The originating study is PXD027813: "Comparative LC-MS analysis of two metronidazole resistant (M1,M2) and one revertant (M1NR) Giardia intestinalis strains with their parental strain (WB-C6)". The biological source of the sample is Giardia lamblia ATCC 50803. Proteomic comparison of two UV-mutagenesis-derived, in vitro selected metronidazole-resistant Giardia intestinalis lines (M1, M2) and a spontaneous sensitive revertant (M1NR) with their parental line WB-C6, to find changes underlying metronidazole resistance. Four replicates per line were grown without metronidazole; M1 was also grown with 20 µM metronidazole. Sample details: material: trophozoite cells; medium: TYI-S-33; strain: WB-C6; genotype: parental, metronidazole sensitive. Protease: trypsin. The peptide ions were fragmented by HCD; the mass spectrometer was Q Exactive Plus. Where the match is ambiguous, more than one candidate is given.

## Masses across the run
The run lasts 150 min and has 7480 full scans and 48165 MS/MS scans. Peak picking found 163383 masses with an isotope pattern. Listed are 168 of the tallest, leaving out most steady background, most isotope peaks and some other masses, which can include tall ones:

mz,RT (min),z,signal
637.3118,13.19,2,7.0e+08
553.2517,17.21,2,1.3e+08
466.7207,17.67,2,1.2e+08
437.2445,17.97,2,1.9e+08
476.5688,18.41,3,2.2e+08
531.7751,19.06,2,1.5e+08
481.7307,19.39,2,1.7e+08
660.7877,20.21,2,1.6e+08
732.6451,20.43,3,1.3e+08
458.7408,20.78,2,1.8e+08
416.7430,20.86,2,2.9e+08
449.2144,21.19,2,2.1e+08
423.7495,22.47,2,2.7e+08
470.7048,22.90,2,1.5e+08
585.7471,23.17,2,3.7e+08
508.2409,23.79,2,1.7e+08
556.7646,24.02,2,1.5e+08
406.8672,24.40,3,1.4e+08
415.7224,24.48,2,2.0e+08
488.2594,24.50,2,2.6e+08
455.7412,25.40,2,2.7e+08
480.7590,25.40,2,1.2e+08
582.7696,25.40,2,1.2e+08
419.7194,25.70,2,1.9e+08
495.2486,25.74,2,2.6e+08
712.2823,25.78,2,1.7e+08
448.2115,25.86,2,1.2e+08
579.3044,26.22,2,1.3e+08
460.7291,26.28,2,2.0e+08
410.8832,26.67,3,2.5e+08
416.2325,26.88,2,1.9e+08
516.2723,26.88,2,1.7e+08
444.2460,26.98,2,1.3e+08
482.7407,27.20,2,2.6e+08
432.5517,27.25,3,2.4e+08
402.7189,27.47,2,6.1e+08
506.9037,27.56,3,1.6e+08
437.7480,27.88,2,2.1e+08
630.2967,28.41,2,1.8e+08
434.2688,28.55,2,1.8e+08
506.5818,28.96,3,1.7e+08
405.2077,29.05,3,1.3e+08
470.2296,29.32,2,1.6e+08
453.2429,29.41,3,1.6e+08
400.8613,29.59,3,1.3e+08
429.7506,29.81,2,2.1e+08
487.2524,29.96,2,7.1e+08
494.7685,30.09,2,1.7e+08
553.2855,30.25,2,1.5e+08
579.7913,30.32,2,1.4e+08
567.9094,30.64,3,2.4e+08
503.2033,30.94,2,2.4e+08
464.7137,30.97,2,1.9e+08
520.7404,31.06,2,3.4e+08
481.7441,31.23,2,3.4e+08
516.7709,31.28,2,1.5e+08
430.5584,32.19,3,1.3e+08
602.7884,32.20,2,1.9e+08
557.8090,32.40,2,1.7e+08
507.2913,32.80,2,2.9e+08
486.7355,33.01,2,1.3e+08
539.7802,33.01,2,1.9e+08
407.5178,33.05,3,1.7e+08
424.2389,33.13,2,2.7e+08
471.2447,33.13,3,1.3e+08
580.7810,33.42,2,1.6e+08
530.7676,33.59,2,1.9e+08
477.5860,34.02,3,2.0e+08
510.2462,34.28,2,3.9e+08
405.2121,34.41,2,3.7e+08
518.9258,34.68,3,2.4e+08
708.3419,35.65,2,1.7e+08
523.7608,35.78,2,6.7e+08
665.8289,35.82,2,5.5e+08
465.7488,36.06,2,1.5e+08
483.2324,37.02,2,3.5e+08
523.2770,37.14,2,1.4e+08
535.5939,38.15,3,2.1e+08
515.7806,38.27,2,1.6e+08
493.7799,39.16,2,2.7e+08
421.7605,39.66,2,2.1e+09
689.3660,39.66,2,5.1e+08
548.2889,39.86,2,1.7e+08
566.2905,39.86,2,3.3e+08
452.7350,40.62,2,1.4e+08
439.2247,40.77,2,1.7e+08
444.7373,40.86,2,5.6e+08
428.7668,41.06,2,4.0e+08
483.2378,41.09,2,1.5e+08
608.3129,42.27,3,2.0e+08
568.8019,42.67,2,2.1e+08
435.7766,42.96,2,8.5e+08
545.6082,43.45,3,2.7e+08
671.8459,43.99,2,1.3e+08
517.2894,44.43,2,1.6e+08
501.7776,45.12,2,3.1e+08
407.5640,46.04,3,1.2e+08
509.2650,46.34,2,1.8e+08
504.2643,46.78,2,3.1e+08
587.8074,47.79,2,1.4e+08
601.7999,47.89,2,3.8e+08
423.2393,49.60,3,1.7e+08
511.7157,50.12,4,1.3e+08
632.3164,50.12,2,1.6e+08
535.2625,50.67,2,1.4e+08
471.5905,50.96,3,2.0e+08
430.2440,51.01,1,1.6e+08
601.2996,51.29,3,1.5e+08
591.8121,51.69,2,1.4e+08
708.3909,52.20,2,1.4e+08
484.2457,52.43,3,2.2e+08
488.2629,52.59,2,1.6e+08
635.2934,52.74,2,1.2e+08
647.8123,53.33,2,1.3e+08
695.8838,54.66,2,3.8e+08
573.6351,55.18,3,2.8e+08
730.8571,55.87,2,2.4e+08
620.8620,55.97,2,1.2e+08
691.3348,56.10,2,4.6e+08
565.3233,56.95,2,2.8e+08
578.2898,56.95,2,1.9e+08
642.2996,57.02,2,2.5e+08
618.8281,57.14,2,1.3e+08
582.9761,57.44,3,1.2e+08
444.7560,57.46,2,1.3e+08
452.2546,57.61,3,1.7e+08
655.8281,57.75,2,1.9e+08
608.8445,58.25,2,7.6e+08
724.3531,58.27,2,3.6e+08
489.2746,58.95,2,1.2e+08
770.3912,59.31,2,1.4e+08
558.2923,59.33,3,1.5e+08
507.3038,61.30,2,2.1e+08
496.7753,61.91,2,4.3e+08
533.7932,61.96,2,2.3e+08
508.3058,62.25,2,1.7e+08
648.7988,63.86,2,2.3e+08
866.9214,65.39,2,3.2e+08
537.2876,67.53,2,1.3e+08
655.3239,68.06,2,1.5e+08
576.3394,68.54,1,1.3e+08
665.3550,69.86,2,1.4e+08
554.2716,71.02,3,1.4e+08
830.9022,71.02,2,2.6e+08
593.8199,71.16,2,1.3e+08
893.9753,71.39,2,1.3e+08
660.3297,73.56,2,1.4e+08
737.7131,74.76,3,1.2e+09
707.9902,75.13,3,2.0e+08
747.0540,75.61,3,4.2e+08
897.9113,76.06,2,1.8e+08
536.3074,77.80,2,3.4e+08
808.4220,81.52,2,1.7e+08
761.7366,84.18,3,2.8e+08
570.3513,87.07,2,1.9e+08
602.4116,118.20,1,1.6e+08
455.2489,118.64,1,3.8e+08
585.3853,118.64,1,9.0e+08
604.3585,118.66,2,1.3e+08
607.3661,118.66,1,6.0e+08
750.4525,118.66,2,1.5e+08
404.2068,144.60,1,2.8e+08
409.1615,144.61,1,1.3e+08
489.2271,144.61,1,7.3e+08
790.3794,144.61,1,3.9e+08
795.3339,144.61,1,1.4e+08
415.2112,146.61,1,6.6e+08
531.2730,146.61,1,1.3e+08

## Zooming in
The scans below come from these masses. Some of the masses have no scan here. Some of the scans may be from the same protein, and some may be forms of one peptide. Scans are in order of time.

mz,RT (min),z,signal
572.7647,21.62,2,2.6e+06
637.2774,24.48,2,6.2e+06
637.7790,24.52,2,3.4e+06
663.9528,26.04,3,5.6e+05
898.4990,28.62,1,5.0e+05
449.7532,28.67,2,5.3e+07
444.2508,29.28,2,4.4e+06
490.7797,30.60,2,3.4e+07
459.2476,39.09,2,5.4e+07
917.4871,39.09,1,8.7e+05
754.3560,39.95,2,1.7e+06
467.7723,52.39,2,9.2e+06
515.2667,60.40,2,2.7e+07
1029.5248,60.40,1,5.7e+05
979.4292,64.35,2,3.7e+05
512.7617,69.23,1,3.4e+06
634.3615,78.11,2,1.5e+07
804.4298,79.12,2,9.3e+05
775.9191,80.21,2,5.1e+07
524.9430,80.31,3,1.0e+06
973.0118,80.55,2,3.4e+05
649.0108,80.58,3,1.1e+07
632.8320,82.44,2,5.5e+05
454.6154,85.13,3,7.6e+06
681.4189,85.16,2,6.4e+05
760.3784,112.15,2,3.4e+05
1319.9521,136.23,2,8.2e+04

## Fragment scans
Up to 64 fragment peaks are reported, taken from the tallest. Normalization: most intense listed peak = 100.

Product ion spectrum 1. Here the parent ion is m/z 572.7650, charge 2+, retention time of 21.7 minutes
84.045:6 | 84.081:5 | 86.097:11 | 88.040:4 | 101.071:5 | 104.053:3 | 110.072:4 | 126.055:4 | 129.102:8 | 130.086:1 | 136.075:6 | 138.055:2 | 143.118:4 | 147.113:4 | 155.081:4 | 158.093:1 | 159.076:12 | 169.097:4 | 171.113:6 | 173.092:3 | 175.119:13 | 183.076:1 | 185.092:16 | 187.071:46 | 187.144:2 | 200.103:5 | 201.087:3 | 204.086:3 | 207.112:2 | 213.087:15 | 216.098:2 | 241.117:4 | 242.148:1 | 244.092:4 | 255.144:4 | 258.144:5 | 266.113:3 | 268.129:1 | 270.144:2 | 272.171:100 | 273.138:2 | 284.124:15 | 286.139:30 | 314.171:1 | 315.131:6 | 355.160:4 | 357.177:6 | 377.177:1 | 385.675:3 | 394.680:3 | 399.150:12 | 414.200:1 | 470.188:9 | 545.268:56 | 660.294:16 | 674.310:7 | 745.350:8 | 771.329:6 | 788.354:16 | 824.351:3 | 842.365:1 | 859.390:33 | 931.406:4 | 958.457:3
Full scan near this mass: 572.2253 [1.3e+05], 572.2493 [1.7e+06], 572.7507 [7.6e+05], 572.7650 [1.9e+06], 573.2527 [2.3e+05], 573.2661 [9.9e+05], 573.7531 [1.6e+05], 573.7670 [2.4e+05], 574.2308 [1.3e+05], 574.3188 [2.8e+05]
Rank 1: DAVAQDPASDR, 99%
Peaks accounted for:
545.268	y5
187.071	b2
859.390	y8
286.139	b3
788.354	y7
660.294	y6
185.092	internal DP-CO
213.087	internal DP
284.124	internal DPA
175.119	y1
159.076	a2
771.329	y7-NH3
315.131	internal AQD
84.045	Imm-Q-NH3
171.113	internal AV
357.177	b4
258.144	a3
101.071	Imm-Q
200.103	internal AQ
143.118	internal AV-CO
244.092	internal QD
169.097	internal PA
88.040	a1
385.675	y7-H2O(2+)
958.457	y9
394.680	y7(2+)
216.098	internal QD-CO
273.138	y5(2+)
414.200	internal VAQD
242.148	internal AVA
377.177	y3
842.365	y8-NH3
158.093	y1-NH3
268.129	b3-H2O

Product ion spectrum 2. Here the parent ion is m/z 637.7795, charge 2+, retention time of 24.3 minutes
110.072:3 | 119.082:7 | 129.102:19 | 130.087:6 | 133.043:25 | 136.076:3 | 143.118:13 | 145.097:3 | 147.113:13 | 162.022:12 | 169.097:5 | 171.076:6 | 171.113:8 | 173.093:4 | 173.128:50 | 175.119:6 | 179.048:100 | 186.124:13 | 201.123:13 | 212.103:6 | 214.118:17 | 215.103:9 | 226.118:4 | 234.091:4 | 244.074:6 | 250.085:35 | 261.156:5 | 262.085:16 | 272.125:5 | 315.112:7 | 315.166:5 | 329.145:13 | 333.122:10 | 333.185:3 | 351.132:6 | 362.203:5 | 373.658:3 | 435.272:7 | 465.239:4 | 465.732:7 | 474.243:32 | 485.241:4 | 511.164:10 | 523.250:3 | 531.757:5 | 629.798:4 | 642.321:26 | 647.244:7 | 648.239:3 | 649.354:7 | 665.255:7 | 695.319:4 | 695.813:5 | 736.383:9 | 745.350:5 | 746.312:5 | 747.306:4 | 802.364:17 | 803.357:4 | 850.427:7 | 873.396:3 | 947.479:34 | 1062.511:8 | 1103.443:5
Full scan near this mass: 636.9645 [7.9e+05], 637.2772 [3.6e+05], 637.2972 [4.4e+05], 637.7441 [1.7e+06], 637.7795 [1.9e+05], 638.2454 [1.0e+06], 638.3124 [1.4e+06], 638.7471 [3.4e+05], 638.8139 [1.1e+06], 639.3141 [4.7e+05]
Rank 1: AVDDAC(cam)PPDASR picked at isotope +1, 80%
Peaks accounted for:
642.321	y6
133.043	Imm-C(cam)
802.364	y7
143.118	a2
171.113	b2
175.119	y1
1103.443	y10
333.185	y3
873.396	y8

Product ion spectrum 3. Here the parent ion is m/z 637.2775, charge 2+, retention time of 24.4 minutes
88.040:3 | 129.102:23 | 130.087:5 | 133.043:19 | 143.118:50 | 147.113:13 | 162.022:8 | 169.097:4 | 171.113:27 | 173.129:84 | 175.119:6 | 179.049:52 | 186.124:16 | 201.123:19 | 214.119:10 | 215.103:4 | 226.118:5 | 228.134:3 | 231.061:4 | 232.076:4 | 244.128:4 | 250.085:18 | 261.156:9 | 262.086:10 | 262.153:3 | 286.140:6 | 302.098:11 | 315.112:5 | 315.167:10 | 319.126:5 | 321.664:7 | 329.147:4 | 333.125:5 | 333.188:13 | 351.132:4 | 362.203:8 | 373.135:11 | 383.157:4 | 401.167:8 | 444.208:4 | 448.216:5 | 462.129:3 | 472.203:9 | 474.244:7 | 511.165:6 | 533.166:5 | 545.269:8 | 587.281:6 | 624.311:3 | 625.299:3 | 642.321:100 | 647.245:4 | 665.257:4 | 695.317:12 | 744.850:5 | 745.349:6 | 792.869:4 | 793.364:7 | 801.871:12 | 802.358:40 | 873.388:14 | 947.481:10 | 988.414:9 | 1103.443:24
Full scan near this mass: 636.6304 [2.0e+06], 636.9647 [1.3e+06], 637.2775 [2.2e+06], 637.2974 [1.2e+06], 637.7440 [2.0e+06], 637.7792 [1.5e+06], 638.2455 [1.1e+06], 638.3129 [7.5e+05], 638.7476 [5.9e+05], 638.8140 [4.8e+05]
Rank 1: AVDDAC(cam)PPDASR, 99%
Peaks accounted for:
642.321	y6
143.118	a2
802.358	y7
171.113	b2
1103.443	y10
133.043	Imm-C(cam)
873.388	y8
333.188	y3
302.098	internal DDA
988.414	y9
472.203	b5
401.167	b4
545.269	y5
321.664	y6(2+)
286.140	b3
175.119	y1
448.216	y4
215.103	internal VD
383.157	b4-H2O
444.208	a5
232.076	internal AC(cam)
231.061	internal DD
262.153	y2
88.040	Imm-D
625.299	y6-NH3
462.129	internal DDAC(cam)
624.311	y6-H2O

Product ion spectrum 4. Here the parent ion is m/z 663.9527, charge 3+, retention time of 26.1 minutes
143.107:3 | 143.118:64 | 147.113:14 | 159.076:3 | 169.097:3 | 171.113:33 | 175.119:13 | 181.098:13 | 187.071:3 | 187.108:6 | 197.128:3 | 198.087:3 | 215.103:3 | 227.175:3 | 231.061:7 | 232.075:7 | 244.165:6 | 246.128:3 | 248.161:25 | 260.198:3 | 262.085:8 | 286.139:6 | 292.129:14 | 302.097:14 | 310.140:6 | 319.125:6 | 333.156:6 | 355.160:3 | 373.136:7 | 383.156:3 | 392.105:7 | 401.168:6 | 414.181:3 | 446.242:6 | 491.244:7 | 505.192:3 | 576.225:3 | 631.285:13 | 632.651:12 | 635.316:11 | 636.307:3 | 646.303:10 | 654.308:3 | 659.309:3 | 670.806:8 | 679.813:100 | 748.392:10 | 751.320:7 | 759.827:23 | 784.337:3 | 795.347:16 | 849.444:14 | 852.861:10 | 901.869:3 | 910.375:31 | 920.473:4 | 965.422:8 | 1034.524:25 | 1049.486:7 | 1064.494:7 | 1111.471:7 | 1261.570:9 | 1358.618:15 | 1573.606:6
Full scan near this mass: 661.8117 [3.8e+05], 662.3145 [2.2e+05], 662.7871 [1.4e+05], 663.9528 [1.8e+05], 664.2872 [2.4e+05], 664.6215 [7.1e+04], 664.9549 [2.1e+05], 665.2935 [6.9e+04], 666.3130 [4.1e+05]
Compared with scan 3, this peptide measures about 716.30 Da heavier. Shared peaks include that scan's b2, b3 and b4. Moved by the same mass, divided by the ion's charge: scan 3's y3 to 1049.486 (y9 here), y5 to 1261.570 (y11 here), y6 to 1358.618 (y12 here), y6(2+) to 679.813 (y12(2+) here).
Rank 1: AVDDAC(cam)PPDASREDQDTK, 99%
Peaks accounted for:
679.813	y12(2+)
143.118	a2
171.113	b2
910.375	y16(2+)
248.161	y2
759.827	y13(2+)
795.347	y14(2+)
1358.618	y12
302.097	internal DDA
147.113	y1
631.285	y11(2+)
852.861	y15(2+)
1261.570	y11
670.806	y12-H2O(2+)
373.136	internal EDQ
1049.486	y9
491.244	y4
751.320	y13-NH3(2+)
231.061	internal DD
232.075	internal AC(cam)
401.168	b4
286.139	b3
187.108	internal VD-CO
310.140	internal PPD
246.128	y4(2+)
159.076	internal AS
187.071	internal DA
215.103	internal VD
383.156	b4-H2O

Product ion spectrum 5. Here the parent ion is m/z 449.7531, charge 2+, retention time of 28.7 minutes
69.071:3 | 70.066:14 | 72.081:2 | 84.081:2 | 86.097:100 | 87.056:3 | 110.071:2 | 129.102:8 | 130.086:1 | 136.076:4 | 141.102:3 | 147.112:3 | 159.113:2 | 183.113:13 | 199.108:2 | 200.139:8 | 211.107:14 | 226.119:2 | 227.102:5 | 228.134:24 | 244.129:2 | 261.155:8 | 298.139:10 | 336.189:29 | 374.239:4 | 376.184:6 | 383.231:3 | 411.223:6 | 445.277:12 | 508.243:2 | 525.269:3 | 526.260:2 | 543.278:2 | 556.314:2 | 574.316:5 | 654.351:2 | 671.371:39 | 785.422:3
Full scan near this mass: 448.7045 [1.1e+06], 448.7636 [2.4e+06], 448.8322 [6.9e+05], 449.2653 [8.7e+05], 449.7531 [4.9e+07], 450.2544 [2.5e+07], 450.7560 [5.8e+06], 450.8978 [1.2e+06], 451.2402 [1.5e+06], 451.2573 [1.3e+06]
Rank 1: INPEALNK, 99%
Peaks accounted for:
86.097	Imm-L/I
671.371	y6
336.189	y6(2+)
228.134	b2
70.066	Imm-P
211.107	b2-NH3
445.277	y4
298.139	internal PEA
200.139	a2
261.155	y2
129.102	y1-H2O
411.223	internal PEAL
574.316	y5
227.102	internal PE
374.239	y3
147.112	y1
525.269	b5
87.056	Imm-N
785.422	y7
84.081	Imm-K-NH3
199.108	internal PE-CO
244.129	y2-NH3
654.351	y6-NH3
508.243	b5-NH3
556.314	y5-H2O
130.086	y1-NH3

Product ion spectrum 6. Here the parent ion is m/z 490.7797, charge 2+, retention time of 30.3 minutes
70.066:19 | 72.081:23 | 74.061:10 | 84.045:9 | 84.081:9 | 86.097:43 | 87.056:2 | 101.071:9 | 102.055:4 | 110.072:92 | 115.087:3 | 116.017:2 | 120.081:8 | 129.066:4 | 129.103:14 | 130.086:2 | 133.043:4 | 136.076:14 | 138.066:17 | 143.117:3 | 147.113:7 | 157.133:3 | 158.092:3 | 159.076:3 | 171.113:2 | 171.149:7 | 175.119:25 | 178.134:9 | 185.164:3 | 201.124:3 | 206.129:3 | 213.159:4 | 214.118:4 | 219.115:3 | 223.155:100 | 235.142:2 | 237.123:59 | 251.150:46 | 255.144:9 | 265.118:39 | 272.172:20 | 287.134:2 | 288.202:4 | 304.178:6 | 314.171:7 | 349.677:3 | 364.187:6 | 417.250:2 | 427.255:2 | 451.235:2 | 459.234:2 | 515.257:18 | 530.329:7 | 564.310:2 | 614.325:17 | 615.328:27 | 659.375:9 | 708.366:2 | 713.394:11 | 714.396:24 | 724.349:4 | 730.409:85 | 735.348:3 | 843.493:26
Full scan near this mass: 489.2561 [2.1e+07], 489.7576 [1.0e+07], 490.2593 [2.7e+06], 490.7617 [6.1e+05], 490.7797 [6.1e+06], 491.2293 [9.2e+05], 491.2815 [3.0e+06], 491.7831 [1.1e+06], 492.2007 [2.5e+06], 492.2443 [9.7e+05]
Rank 1: HIAEIIER, 99%
Peaks accounted for:
223.155	a2
110.072	Imm-H
730.409	y6
251.150	b2
86.097	Imm-L/I
843.493	y7
175.119	y1
84.045	Imm-E-H2O
659.375	y5
530.329	y4
314.171	internal IAE
304.178	b3-H2O
102.055	Imm-E
158.092	y1-NH3
417.250	y3
451.235	b4
287.134	y2-NH3
564.310	b5
427.255	internal IAEI

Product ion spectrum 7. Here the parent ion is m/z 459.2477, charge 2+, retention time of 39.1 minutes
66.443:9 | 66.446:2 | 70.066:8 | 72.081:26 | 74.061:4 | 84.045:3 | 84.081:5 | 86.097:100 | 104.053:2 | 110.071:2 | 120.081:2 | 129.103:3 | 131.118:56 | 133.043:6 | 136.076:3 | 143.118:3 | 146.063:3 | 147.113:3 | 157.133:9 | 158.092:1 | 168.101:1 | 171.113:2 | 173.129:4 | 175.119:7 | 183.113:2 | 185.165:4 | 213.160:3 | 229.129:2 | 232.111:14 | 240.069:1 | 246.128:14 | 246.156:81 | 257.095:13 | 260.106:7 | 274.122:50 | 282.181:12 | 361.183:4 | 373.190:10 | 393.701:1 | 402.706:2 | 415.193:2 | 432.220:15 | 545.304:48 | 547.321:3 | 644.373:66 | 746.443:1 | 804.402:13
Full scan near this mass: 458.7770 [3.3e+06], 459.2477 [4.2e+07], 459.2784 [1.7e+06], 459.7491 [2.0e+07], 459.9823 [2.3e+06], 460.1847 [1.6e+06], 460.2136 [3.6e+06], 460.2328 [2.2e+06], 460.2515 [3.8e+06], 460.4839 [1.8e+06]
Rank 1: LC(cam)VIADAR, 99%
Peaks accounted for:
86.097	Imm-L/I
246.156	y2
644.373	y6
274.122	b2
545.304	y5
72.081	Imm-V
432.220	y4
246.128	a2
232.111	internal C(cam)V-CO
804.402	y7
373.190	b3
175.119	y1
260.106	internal C(cam)V
133.043	Imm-C(cam)
185.165	internal VI-CO
361.183	y3
213.160	internal VI
415.193	y4-NH3
402.706	y7(2+)
229.129	y2-NH3
158.092	y1-NH3
393.701	y7-H2O(2+)

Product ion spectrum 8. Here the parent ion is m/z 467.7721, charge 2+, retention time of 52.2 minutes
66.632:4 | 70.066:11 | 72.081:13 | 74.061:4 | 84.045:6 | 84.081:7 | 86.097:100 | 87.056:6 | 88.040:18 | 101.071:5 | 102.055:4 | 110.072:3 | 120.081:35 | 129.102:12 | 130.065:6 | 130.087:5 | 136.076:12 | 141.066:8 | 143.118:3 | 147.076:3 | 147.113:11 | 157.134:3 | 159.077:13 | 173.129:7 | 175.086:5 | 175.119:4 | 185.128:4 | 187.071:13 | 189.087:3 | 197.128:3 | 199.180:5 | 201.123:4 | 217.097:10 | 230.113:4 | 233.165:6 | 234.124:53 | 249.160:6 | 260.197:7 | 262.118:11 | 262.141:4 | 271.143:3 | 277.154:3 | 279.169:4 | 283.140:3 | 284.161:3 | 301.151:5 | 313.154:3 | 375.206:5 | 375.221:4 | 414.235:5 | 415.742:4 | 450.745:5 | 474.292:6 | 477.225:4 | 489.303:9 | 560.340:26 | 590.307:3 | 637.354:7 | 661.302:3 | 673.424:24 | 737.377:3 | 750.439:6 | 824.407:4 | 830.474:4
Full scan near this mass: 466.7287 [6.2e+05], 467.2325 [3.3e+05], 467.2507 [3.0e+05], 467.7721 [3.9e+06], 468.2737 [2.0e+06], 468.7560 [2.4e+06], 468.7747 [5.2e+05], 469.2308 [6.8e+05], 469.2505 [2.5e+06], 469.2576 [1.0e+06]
Rank 1: NFLATQLK, 95%
Peaks accounted for:
86.097	Imm-L/I
234.124	a2
120.081	Imm-F
560.340	y5
673.424	y6
129.102	y1-H2O
262.118	b2
147.113	y1
489.303	y4
84.081	Imm-K-NH3
260.197	y2
87.056	a1
84.045	Imm-Q-NH3
101.071	Imm-Q
130.087	y1-NH3
414.235	internal LATQ
301.151	internal ATQ
375.206	b3
185.128	internal LA
230.113	internal TQ
74.061	Imm-T
157.134	internal LA-CO
283.140	internal ATQ-H2O

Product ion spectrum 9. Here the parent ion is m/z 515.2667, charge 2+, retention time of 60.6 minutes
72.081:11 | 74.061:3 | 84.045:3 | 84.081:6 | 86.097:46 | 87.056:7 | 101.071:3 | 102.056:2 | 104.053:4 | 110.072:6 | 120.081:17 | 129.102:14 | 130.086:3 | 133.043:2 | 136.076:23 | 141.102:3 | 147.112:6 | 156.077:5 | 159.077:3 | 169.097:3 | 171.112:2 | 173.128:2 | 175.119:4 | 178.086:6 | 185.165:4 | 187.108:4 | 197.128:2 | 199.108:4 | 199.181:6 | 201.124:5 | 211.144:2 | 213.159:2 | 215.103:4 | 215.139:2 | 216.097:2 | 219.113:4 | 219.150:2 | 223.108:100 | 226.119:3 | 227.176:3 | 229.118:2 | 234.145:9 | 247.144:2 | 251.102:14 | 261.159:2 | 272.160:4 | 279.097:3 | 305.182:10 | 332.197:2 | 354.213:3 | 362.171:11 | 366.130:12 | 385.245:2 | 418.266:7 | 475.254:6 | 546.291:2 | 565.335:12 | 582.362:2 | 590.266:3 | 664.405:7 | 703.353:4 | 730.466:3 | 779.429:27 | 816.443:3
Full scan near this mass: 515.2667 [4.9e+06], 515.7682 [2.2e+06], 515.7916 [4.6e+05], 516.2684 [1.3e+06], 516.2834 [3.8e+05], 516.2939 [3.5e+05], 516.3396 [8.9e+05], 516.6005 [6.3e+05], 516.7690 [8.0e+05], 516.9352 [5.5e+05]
Rank 1: SYDVFLASK, 99%
Peaks accounted for:
223.108	a2
86.097	Imm-L/I
779.429	y7
136.076	Imm-Y
120.081	Imm-F
251.102	b2
129.102	y1-H2O
366.130	b3
565.335	y5
362.171	internal DVF
72.081	Imm-V
305.182	y3
234.145	y2
664.405	y6
418.266	y4
84.081	Imm-K-NH3
475.254	internal DVFL
147.112	y1
201.124	y4-NH3(2+)
215.103	internal DV
187.108	internal DV-CO
272.160	internal LAS
279.097	internal YD
159.077	internal AS
130.086	y1-NH3
261.159	internal FL
247.144	internal VF
332.197	internal FLA
219.150	internal VF-CO

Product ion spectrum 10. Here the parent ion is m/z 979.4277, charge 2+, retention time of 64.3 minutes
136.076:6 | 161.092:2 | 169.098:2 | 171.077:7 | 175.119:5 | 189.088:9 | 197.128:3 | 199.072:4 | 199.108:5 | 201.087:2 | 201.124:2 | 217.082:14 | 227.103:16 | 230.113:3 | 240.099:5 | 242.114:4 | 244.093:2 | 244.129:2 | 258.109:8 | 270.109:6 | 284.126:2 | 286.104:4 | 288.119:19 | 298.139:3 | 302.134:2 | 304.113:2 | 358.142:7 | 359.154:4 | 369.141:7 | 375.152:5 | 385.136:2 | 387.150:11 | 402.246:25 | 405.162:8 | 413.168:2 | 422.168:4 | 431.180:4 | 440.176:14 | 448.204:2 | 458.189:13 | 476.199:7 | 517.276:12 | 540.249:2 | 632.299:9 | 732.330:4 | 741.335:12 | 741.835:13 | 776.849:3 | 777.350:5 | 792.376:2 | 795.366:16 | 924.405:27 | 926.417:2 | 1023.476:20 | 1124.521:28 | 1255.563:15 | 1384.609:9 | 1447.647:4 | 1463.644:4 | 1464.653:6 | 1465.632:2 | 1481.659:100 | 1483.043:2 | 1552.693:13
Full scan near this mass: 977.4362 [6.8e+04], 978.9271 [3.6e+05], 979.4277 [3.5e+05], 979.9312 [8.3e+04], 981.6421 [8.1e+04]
Rank 1: TSSEAPEMTVEYDDGGLR picked at isotope +1, 99%
Peaks accounted for:
1481.659	y13
1124.521	y10
924.405	y8
402.246	y4
1023.476	y9
288.119	internal SEA
227.103	internal PE
795.366	y7
1255.563	y11
217.082	internal SE
1552.693	y14
458.189	b5-H2O
741.835	y13(2+) 13C
741.335	y13(2+)
517.276	y5
387.150	b4-H2O
632.299	y6
1384.609	y12
189.088	b2
258.109	b3-H2O
405.162	b4
476.199	b5
358.142	internal PEM
171.077	b2-H2O
136.076	Imm-Y
270.109	internal SEA-H2O
1464.653	y13-H2O 13C
777.350	y7-H2O
175.119	y1
375.152	internal SSEA
199.108	internal PE-CO
1463.644	y13-H2O
732.330	y13-H2O(2+)
199.072	internal SE-H2O
286.104	internal SSE-H2O
776.849	y14(2+)
298.139	internal EAP
201.124	internal TV
201.087	internal EA
448.204	a5
304.113	internal SSE
169.098	internal AP
161.092	a2

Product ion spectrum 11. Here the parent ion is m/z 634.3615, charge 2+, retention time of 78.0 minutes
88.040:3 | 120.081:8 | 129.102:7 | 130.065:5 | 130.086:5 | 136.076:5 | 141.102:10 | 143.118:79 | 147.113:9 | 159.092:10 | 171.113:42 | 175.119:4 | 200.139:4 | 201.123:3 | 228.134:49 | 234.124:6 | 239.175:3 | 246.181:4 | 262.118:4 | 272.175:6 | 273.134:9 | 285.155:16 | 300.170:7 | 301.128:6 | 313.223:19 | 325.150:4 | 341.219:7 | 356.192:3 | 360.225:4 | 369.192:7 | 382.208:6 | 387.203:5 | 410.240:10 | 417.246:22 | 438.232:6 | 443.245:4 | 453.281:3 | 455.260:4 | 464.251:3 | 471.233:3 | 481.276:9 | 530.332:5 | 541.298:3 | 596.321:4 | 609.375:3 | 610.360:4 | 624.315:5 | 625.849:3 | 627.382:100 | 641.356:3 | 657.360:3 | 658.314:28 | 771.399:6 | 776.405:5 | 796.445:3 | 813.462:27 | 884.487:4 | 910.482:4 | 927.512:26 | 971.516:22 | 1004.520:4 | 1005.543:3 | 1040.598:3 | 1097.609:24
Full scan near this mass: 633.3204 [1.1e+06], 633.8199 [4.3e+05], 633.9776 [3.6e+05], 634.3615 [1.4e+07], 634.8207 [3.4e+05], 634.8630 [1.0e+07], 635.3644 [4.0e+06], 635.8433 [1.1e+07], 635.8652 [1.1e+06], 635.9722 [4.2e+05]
Rank 1: AVGLNWPIGNVK, 99%
Peaks accounted for:
627.382	y6
143.118	a2
228.134	b3
171.113	b2
813.462	y7
927.512	y8
1097.609	y10
417.246	y4
313.223	a4
285.155	internal GLN
159.092	Imm-W
147.113	y1
273.134	internal NW-CO
481.276	internal PIGNV
129.102	y1-H2O
341.219	b4
382.208	internal PIGN
438.232	b5-NH3
301.128	internal NW
530.332	y5
624.315	b6-NH3
130.086	y1-NH3
610.360	y6-NH3
246.181	y2
910.482	y8-NH3
360.225	y3
455.260	b5
200.139	a3
625.849	p-NH3(2+)
1040.598	y9
471.233	internal GLNW
464.251	y8(2+)

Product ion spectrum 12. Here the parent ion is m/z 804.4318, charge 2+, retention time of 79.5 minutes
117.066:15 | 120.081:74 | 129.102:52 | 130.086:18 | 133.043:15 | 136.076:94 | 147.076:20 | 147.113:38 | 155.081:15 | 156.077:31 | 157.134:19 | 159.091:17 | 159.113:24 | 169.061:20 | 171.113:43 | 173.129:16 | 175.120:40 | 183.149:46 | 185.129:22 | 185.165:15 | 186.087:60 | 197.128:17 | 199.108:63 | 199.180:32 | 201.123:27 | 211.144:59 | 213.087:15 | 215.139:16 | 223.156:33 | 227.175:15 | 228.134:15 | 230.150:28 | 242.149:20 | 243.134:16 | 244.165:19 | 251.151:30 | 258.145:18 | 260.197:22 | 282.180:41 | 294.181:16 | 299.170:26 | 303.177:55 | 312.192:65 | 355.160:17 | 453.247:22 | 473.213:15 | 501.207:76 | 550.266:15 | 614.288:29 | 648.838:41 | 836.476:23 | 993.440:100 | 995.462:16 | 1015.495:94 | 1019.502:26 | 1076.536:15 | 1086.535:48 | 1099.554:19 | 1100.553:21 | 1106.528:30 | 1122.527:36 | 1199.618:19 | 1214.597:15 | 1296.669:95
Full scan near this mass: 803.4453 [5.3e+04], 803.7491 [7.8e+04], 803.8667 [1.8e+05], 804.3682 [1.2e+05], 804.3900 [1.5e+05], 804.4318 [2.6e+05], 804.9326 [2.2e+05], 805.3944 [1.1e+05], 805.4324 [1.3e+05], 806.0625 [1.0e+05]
Rank 1: TPLPLAPDED(cam)LELK, 20%; or TPLPLAPD(cam)EDLELK, 20%; or TPLPLAPDE(cam)DLELK, 15%; or TPLPLAPDEDLE(cam)LK, 15%
Same sequence; the site is what is uncertain.
Fragments explained for the leading candidate:
1296.669	y11
1015.495	y8
312.192	b3
199.108	b2
129.102	y1-H2O
1086.535	y9
171.113	a2
648.838	y11(2+)
282.180	internal PLA
147.113	y1
1106.528	b10
260.197	y2
1199.618	y10
130.086	y1-NH3
294.181	b3-H2O

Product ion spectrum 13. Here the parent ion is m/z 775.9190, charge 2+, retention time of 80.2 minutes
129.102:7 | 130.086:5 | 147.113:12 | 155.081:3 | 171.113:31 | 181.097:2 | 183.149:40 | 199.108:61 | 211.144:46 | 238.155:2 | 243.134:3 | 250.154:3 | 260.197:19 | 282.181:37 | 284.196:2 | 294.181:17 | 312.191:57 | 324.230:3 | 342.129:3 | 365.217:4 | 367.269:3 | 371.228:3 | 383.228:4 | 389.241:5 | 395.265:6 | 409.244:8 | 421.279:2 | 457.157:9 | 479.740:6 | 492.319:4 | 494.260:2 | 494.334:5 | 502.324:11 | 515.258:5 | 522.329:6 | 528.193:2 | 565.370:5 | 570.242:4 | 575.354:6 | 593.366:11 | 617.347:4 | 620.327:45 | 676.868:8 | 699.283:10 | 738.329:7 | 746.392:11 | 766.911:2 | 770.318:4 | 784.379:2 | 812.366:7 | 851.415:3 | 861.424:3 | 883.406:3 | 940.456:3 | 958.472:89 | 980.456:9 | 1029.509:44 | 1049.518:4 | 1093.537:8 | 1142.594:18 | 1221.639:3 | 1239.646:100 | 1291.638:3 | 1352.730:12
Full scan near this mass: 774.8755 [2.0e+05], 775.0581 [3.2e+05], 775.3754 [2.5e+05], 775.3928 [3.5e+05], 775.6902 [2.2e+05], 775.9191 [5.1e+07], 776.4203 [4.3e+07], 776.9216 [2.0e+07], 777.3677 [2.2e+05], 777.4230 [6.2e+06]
Rank 1: TPLPLAPDEDLELK, 99%
Peaks accounted for:
1239.646	y11
958.472	y8
199.108	b2
312.191	b3
211.144	internal PL
620.327	y11(2+)
1029.509	y9
183.149	internal PL-CO
282.181	internal PLA
171.113	a2
260.197	y2
1142.594	y10
294.181	b3-H2O
1352.730	y12
147.113	y1
502.324	y4
593.366	b6
746.392	y6
699.283	internal PDEDLE
457.157	internal PDED
409.244	b4
676.868	y12(2+)
129.102	y1-H2O
479.740	y8(2+)
575.354	b6-H2O
522.329	b5
395.265	internal LPLA
515.258	y9(2+)
389.241	y3
565.370	a6
494.334	a5
130.086	y1-NH3
1049.518	b10
492.319	internal PLPLA
570.242	internal PDEDL
617.347	y5
324.230	internal LPL
861.424	y7
243.134	internal LE
1221.639	y11-H2O
342.129	internal PDE
371.228	y3-H2O
1291.638	b12
940.456	y8-H2O
494.260	internal PLAPD
766.911	p-H2O(2+)
421.279	internal PLPL
284.196	a3
181.097	b2-H2O

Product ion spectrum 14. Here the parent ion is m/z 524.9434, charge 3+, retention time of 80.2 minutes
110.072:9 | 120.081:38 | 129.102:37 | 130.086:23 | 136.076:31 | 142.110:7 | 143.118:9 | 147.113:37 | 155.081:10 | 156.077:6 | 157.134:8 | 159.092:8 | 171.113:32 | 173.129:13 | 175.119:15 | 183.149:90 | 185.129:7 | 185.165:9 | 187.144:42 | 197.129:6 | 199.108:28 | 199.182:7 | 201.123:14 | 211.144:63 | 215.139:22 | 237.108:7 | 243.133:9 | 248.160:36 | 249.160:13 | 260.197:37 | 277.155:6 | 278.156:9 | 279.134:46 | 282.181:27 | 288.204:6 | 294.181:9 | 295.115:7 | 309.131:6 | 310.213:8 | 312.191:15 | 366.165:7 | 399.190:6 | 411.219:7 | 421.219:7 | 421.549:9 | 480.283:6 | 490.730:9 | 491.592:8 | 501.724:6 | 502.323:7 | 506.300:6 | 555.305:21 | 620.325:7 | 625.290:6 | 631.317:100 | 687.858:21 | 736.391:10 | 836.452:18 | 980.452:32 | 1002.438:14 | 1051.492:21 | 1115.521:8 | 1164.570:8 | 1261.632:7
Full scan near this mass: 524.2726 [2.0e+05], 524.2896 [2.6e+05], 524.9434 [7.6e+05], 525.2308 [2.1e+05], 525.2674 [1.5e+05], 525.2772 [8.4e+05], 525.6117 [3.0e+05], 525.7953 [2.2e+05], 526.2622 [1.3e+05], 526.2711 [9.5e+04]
Against scan 13, the neutral mass is about 21.98 Da heavier. The peaks in common include scan 13's b2, b3, y1, y2 and y4. Moved by the same mass, divided by the ion's charge: scan 13's y8 to 980.452, y8(2+) to 490.730, y9 to 1051.492, y10 to 1164.570, y11 to 1261.632.
Rank 1: TPLPLAPDEDLELK, carrying a sodium ion in place of a proton (+21.982 Da) at an undetermined site, 90%
Peaks accounted for:
631.317	y11(2+)
129.102	y1-H2O
147.113	y1
260.197	y2
171.113	a2
980.452	y8
199.108	b2
282.181	internal PLA
130.086	y1-NH3
687.858	y12(2+)
1051.492	y9
312.191	b3
736.391	y13(2+)
294.181	b3-H2O
490.730	y8(2+)
1164.570	y10
502.323	y4
1261.632	y11

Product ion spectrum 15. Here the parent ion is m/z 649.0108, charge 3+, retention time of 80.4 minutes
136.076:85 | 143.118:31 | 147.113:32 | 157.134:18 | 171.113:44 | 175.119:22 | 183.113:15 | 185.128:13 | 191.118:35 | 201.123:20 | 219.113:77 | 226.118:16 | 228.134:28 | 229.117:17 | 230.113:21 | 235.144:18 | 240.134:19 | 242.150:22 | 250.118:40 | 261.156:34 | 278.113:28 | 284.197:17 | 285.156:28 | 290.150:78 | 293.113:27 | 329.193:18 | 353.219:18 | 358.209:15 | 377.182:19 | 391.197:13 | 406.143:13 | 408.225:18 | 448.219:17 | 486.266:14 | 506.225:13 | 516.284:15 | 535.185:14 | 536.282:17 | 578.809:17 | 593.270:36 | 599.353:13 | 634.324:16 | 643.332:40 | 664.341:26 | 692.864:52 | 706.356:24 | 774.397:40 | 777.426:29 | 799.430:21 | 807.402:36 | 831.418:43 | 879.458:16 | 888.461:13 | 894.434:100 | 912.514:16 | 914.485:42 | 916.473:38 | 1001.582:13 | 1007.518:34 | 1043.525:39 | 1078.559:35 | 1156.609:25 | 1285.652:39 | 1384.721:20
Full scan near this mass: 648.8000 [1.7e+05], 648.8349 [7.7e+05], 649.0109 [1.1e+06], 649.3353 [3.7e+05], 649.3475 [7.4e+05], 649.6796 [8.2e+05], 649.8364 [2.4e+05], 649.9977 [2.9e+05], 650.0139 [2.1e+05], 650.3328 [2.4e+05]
Rank 1: LGLNYVEIEHLQQFNK, 99%
Peaks accounted for:
136.076	Imm-Y
692.864	y11(2+)
171.113	b2
831.418	y13(2+)
914.485	y7
643.332	y10(2+)
250.118	internal NY-CO
774.397	y12(2+)
1285.652	y10
1043.525	y8
916.473	y15(2+)
261.156	y2
147.113	y1
143.118	a2
777.426	y6
285.156	internal GLN
278.113	internal NY
228.134	internal LN
664.341	y5
1156.609	y9
242.150	internal LQ
201.123	internal VE-CO
1384.721	y11
377.182	internal NYV
408.225	y3
578.809	y9(2+)
448.219	internal GLNY
284.197	b3
229.117	internal VE
536.282	y4
634.324	y10-H2O(2+)
391.197	y3-NH3
506.225	internal NYVE
Likely co-fragmented peptide: FAALSTLAEMSR/2 at m/z 648.84, with y1 175.119, b2 219.113, b3 290.150, y5 593.270, y6 706.356, y7 807.402, y8 894.434, y9 1007.518, y10 1078.559

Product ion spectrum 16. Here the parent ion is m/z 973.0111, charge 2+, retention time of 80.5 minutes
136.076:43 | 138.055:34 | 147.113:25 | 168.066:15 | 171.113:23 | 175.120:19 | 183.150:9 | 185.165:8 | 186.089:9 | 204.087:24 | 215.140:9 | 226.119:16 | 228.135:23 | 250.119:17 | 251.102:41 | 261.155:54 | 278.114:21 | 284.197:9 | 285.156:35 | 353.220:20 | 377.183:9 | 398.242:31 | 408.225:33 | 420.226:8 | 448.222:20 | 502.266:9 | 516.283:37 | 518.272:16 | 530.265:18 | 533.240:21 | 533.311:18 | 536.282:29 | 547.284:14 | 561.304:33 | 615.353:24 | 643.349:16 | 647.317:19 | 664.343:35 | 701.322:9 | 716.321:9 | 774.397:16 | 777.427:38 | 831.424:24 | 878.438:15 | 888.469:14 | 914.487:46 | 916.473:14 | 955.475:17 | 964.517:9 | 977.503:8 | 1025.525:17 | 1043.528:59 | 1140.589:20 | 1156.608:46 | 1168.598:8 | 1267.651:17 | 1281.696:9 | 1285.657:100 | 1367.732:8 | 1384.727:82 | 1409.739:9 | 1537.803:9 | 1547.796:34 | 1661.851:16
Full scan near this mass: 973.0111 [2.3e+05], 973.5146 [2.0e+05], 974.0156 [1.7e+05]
The same neutral mass as scan 15, at another charge and at about the same time. Shared peaks include that scan's y7, y8, y9, y10, y11, y12(2+), y13(2+) and y15(2+).
Rank 1: LGLNYVEIEHLQQFNK, 99%
Peaks accounted for:
1285.657	y10
1384.727	y11
1043.528	y8
261.155	y2
914.487	y7
1156.608	y9
136.076	Imm-Y
777.427	y6
285.156	internal GLN
664.343	y5
1547.796	y12
561.304	b5
408.225	y3
398.242	b4
536.282	y4
147.113	y1
831.424	y13(2+)
228.135	internal LN
171.113	b2
278.114	internal NY
448.222	internal GLNY
647.317	y5-NH3
533.311	a5
1025.525	y8-H2O
1267.651	y10-H2O
250.119	internal NY-CO
518.272	y4-H2O
643.349	b6-NH3
774.397	y12(2+)
916.473	y15(2+)
284.197	b3
1281.696	b11
1409.739	b12
1537.803	b13
377.183	internal NYV
1168.598	b10

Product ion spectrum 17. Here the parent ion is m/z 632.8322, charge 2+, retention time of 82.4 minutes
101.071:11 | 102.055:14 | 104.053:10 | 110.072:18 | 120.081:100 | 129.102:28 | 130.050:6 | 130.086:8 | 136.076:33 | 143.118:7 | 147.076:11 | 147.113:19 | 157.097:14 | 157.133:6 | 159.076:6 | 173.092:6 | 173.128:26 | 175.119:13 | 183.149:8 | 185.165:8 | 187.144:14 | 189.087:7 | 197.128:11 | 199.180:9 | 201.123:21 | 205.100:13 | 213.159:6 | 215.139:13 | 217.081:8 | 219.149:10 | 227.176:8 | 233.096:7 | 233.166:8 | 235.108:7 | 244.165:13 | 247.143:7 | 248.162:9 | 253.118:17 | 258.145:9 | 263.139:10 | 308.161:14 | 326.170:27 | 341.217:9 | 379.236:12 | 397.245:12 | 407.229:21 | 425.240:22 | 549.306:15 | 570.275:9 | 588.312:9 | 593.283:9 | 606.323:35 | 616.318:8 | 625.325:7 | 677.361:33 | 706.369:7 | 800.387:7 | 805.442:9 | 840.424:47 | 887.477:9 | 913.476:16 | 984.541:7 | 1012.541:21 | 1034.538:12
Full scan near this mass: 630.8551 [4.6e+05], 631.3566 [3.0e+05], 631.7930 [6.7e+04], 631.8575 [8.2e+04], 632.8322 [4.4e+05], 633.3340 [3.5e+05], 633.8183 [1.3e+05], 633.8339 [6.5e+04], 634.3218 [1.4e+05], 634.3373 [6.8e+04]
Rank 1: (pyro)-QITVYAGPGFTK, 99%
Peaks accounted for:
120.081	Imm-F
840.424	y8
606.323	y6
677.361	y7
136.076	Imm-Y
129.102	y1-H2O
326.170	b3
173.128	internal TV-CO
425.240	b4
407.229	b4-H2O
201.123	internal TV
147.113	y1
549.306	y5
187.144	internal IT-CO
308.161	b3-H2O
215.139	internal IT
397.245	a4
101.071	Imm-Q
197.128	a2
263.139	internal VY
588.312	b5
248.162	y2
130.086	y1-NH3
235.108	internal YA

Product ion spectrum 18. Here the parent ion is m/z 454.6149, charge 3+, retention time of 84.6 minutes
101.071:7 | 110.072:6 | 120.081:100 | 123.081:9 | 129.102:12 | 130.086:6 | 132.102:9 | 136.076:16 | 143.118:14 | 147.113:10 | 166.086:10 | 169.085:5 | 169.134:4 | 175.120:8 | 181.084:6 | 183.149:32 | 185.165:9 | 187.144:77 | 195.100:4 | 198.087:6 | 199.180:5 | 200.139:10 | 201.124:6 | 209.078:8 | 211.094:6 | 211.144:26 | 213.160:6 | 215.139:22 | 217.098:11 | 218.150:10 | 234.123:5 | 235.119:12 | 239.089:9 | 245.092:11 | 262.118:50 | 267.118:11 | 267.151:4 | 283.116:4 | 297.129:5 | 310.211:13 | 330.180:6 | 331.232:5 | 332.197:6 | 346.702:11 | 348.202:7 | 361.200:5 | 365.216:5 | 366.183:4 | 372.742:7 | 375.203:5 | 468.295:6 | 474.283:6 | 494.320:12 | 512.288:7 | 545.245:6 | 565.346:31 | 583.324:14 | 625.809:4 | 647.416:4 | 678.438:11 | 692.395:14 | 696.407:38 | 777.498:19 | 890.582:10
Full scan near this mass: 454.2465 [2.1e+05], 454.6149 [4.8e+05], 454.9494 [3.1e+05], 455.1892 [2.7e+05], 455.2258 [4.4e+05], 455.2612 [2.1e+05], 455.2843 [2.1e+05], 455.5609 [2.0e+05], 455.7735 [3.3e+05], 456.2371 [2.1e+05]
Rank 1: FNLPLVLPHIAK, 99%
Peaks accounted for:
120.081	Imm-F
262.118	b2
565.346	y5
777.498	y7
310.211	internal PLV
494.320	y9(2+)
129.102	y1-H2O
245.092	b2-NH3
147.113	y1
200.139	y2-H2O
218.150	y2
890.582	y8
348.202	internal LPH
468.295	y4
110.072	Imm-H
130.086	y1-NH3
201.124	y2-NH3
234.123	a2
331.232	y3
375.203	b3

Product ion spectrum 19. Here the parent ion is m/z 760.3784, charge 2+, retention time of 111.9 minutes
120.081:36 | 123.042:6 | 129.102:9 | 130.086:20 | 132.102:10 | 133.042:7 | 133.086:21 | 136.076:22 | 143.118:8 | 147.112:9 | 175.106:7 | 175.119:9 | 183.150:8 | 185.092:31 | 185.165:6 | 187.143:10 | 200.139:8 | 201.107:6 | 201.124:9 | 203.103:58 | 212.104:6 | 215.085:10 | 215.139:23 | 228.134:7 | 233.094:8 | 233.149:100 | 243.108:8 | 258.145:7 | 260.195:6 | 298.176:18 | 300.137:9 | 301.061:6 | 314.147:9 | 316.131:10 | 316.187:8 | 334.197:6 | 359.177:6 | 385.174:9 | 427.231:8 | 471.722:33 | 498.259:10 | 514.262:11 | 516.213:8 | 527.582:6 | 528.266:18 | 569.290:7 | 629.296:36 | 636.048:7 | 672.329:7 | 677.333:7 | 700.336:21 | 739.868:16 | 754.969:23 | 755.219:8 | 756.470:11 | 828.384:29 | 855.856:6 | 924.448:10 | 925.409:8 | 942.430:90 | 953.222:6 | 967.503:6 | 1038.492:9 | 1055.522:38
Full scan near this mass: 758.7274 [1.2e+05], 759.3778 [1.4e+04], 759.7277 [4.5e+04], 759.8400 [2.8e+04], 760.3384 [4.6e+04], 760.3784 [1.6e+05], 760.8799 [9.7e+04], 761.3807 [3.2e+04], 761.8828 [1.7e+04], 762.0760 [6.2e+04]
Rank 1: MPASEIAQNIMTTL, 99%
Peaks accounted for:
233.149	y2
942.430	b9
203.103	internal TT
1055.522	b10
629.296	b6
185.092	internal TT-H2O
828.384	b8
215.139	y2-H2O
700.336	b7
498.259	internal PASEI
215.085	internal MT-H2O
132.102	y1
1038.492	b10-NH3
385.174	internal PASE
314.147	internal AQN
300.137	b3
233.094	internal MT
316.187	y3-H2O
200.139	internal NI-CO
516.213	b5
243.108	internal QN
427.231	internal IAQN
925.409	b9-NH3
569.290	internal PASEIA
228.134	internal NI
175.106	internal TT-CO
201.107	a2
334.197	y3

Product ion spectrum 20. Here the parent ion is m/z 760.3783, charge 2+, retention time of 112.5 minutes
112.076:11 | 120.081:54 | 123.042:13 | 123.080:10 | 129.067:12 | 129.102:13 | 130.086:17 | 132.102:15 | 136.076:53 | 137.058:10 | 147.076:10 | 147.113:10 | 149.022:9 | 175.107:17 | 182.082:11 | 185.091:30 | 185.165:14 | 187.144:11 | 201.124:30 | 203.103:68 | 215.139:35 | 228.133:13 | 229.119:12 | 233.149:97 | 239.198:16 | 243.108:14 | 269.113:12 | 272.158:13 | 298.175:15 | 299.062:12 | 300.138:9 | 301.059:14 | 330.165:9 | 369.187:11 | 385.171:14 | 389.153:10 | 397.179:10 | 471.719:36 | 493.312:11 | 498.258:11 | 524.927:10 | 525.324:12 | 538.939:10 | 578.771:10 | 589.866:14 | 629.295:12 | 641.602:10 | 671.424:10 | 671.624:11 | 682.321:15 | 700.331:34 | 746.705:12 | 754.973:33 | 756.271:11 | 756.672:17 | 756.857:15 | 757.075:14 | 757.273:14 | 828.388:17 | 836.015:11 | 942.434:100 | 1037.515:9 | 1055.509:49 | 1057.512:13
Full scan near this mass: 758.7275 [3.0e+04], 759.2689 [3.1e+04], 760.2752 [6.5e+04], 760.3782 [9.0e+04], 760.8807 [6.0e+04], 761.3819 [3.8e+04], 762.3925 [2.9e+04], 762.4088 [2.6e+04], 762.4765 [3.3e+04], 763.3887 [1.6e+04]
The same precursor as scan 19. The peaks in common include that scan's b3, b6, b7, b8, b9, b10, y1 and y2.
Rank 1: MPASEIAQNIMTTL, 99%
Peaks accounted for:
942.434	b9
233.149	y2
1055.509	b10
215.139	y2-H2O
700.331	b7
828.388	b8
682.321	b7-H2O
132.102	y1
385.171	internal PASE
629.295	b6
498.258	internal PASEI
300.138	b3
330.165	internal SEI
1037.515	b10-H2O

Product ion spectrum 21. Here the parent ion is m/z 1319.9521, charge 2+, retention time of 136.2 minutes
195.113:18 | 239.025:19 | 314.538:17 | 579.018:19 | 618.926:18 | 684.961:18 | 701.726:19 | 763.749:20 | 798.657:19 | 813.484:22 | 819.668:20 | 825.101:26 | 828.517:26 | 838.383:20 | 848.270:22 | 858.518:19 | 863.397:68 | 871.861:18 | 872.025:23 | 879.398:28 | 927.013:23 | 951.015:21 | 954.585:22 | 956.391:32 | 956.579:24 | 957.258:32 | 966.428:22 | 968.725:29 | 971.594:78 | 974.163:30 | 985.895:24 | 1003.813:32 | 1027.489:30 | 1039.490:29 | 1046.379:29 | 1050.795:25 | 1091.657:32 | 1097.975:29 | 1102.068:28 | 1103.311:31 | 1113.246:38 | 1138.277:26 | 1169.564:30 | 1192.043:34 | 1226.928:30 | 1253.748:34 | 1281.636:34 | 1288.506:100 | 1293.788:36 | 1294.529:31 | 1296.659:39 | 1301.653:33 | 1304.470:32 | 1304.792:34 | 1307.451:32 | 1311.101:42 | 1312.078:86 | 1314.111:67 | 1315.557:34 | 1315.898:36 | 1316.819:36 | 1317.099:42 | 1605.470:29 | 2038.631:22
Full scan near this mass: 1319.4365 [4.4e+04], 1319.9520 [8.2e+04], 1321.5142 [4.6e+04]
Rank 1: none found

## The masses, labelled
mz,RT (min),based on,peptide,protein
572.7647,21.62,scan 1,DAVAQDPASDR,non-specific serine/threonine protein kinase (A8BU43)
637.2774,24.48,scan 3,AVDDAC(cam)PPDASR,non-specific serine/threonine protein kinase (A8BU43)
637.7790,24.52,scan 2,AVDDAC(cam)PPDASR picked at isotope +1 (uncertain),"non-specific serine/threonine protein kinase (A8BU43), if the peptide is right"
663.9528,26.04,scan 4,AVDDAC(cam)PPDASREDQDTK,non-specific serine/threonine protein kinase (A8BU43)
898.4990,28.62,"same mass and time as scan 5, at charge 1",INPEALNK,Ribosomal protein L10a (A0A644FB74)
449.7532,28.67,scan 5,INPEALNK,Ribosomal protein L10a (A0A644FB74)
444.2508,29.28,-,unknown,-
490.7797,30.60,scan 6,HIAEIIER,Ribosomal protein L10a (A0A644FB74)
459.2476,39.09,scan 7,LC(cam)VIADAR,Ribosomal protein L10a (A0A644FB74)
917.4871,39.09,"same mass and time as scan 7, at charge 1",LC(cam)VIADAR,Ribosomal protein L10a (A0A644FB74)
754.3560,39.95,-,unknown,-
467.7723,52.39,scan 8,NFLATQLK,Ribosomal protein L10a (A0A644FB74)
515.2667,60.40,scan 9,SYDVFLASK,Ribosomal protein L10a (A0A644FB74)
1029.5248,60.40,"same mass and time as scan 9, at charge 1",SYDVFLASK,Ribosomal protein L10a (A0A644FB74)
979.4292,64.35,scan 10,TSSEAPEMTVEYDDGGLR picked at isotope +1,non-specific serine/threonine protein kinase (A8BU43)
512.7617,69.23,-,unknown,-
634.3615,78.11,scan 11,AVGLNWPIGNVK,Ribosomal protein L10a (A0A644FB74)
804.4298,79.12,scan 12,TPLPLAPDED(cam)LELK (only a guess),"Ribosomal protein L10a (A0A644FB74), if the peptide is right"
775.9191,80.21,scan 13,TPLPLAPDEDLELK,Ribosomal protein L10a (A0A644FB74)
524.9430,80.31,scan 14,"TPLPLAPDEDLELK, carrying a sodium ion in place of a proton (+21.982 Da) at an undetermined site",Ribosomal protein L10a (A0A644FB74)
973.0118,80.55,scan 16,LGLNYVEIEHLQQFNK,Ribosomal protein L10a (A0A644FB74)
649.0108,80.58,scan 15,LGLNYVEIEHLQQFNK,Ribosomal protein L10a (A0A644FB74)
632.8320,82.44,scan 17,(pyro)-QITVYAGPGFTK,Ribosomal protein L10a (A0A644FB74)
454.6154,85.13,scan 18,FNLPLVLPHIAK,Ribosomal protein L10a (A0A644FB74)
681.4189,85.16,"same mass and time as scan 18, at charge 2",FNLPLVLPHIAK,Ribosomal protein L10a (A0A644FB74)
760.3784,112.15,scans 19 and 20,MPASEIAQNIMTTL,Ribosomal protein L10a (A0A644FB74)
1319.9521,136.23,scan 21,unknown,-

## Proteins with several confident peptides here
- Scans 1, 3, 4 and 10: 4 peptides of non-specific serine/threonine protein kinase (GL50803_0017566, A8BU43). These scans cover residues 11-28, 443-453 and 529-546 of its 643 residues. Scan 2 may belong here too.
- Scans 5, 6, 7, 8, 9, 11, 13, 14, 15, 16, 17, 18, 19 and 20: 11 peptides of Ribosomal protein L10a (GL50803_001345, A0A644FB74). These scans cover residues 4-19, 49-60, 65-72, 80-95, 106-114, 119-130, 134-147 and 162-195 of its 217 residues. Scan 12 may belong here too.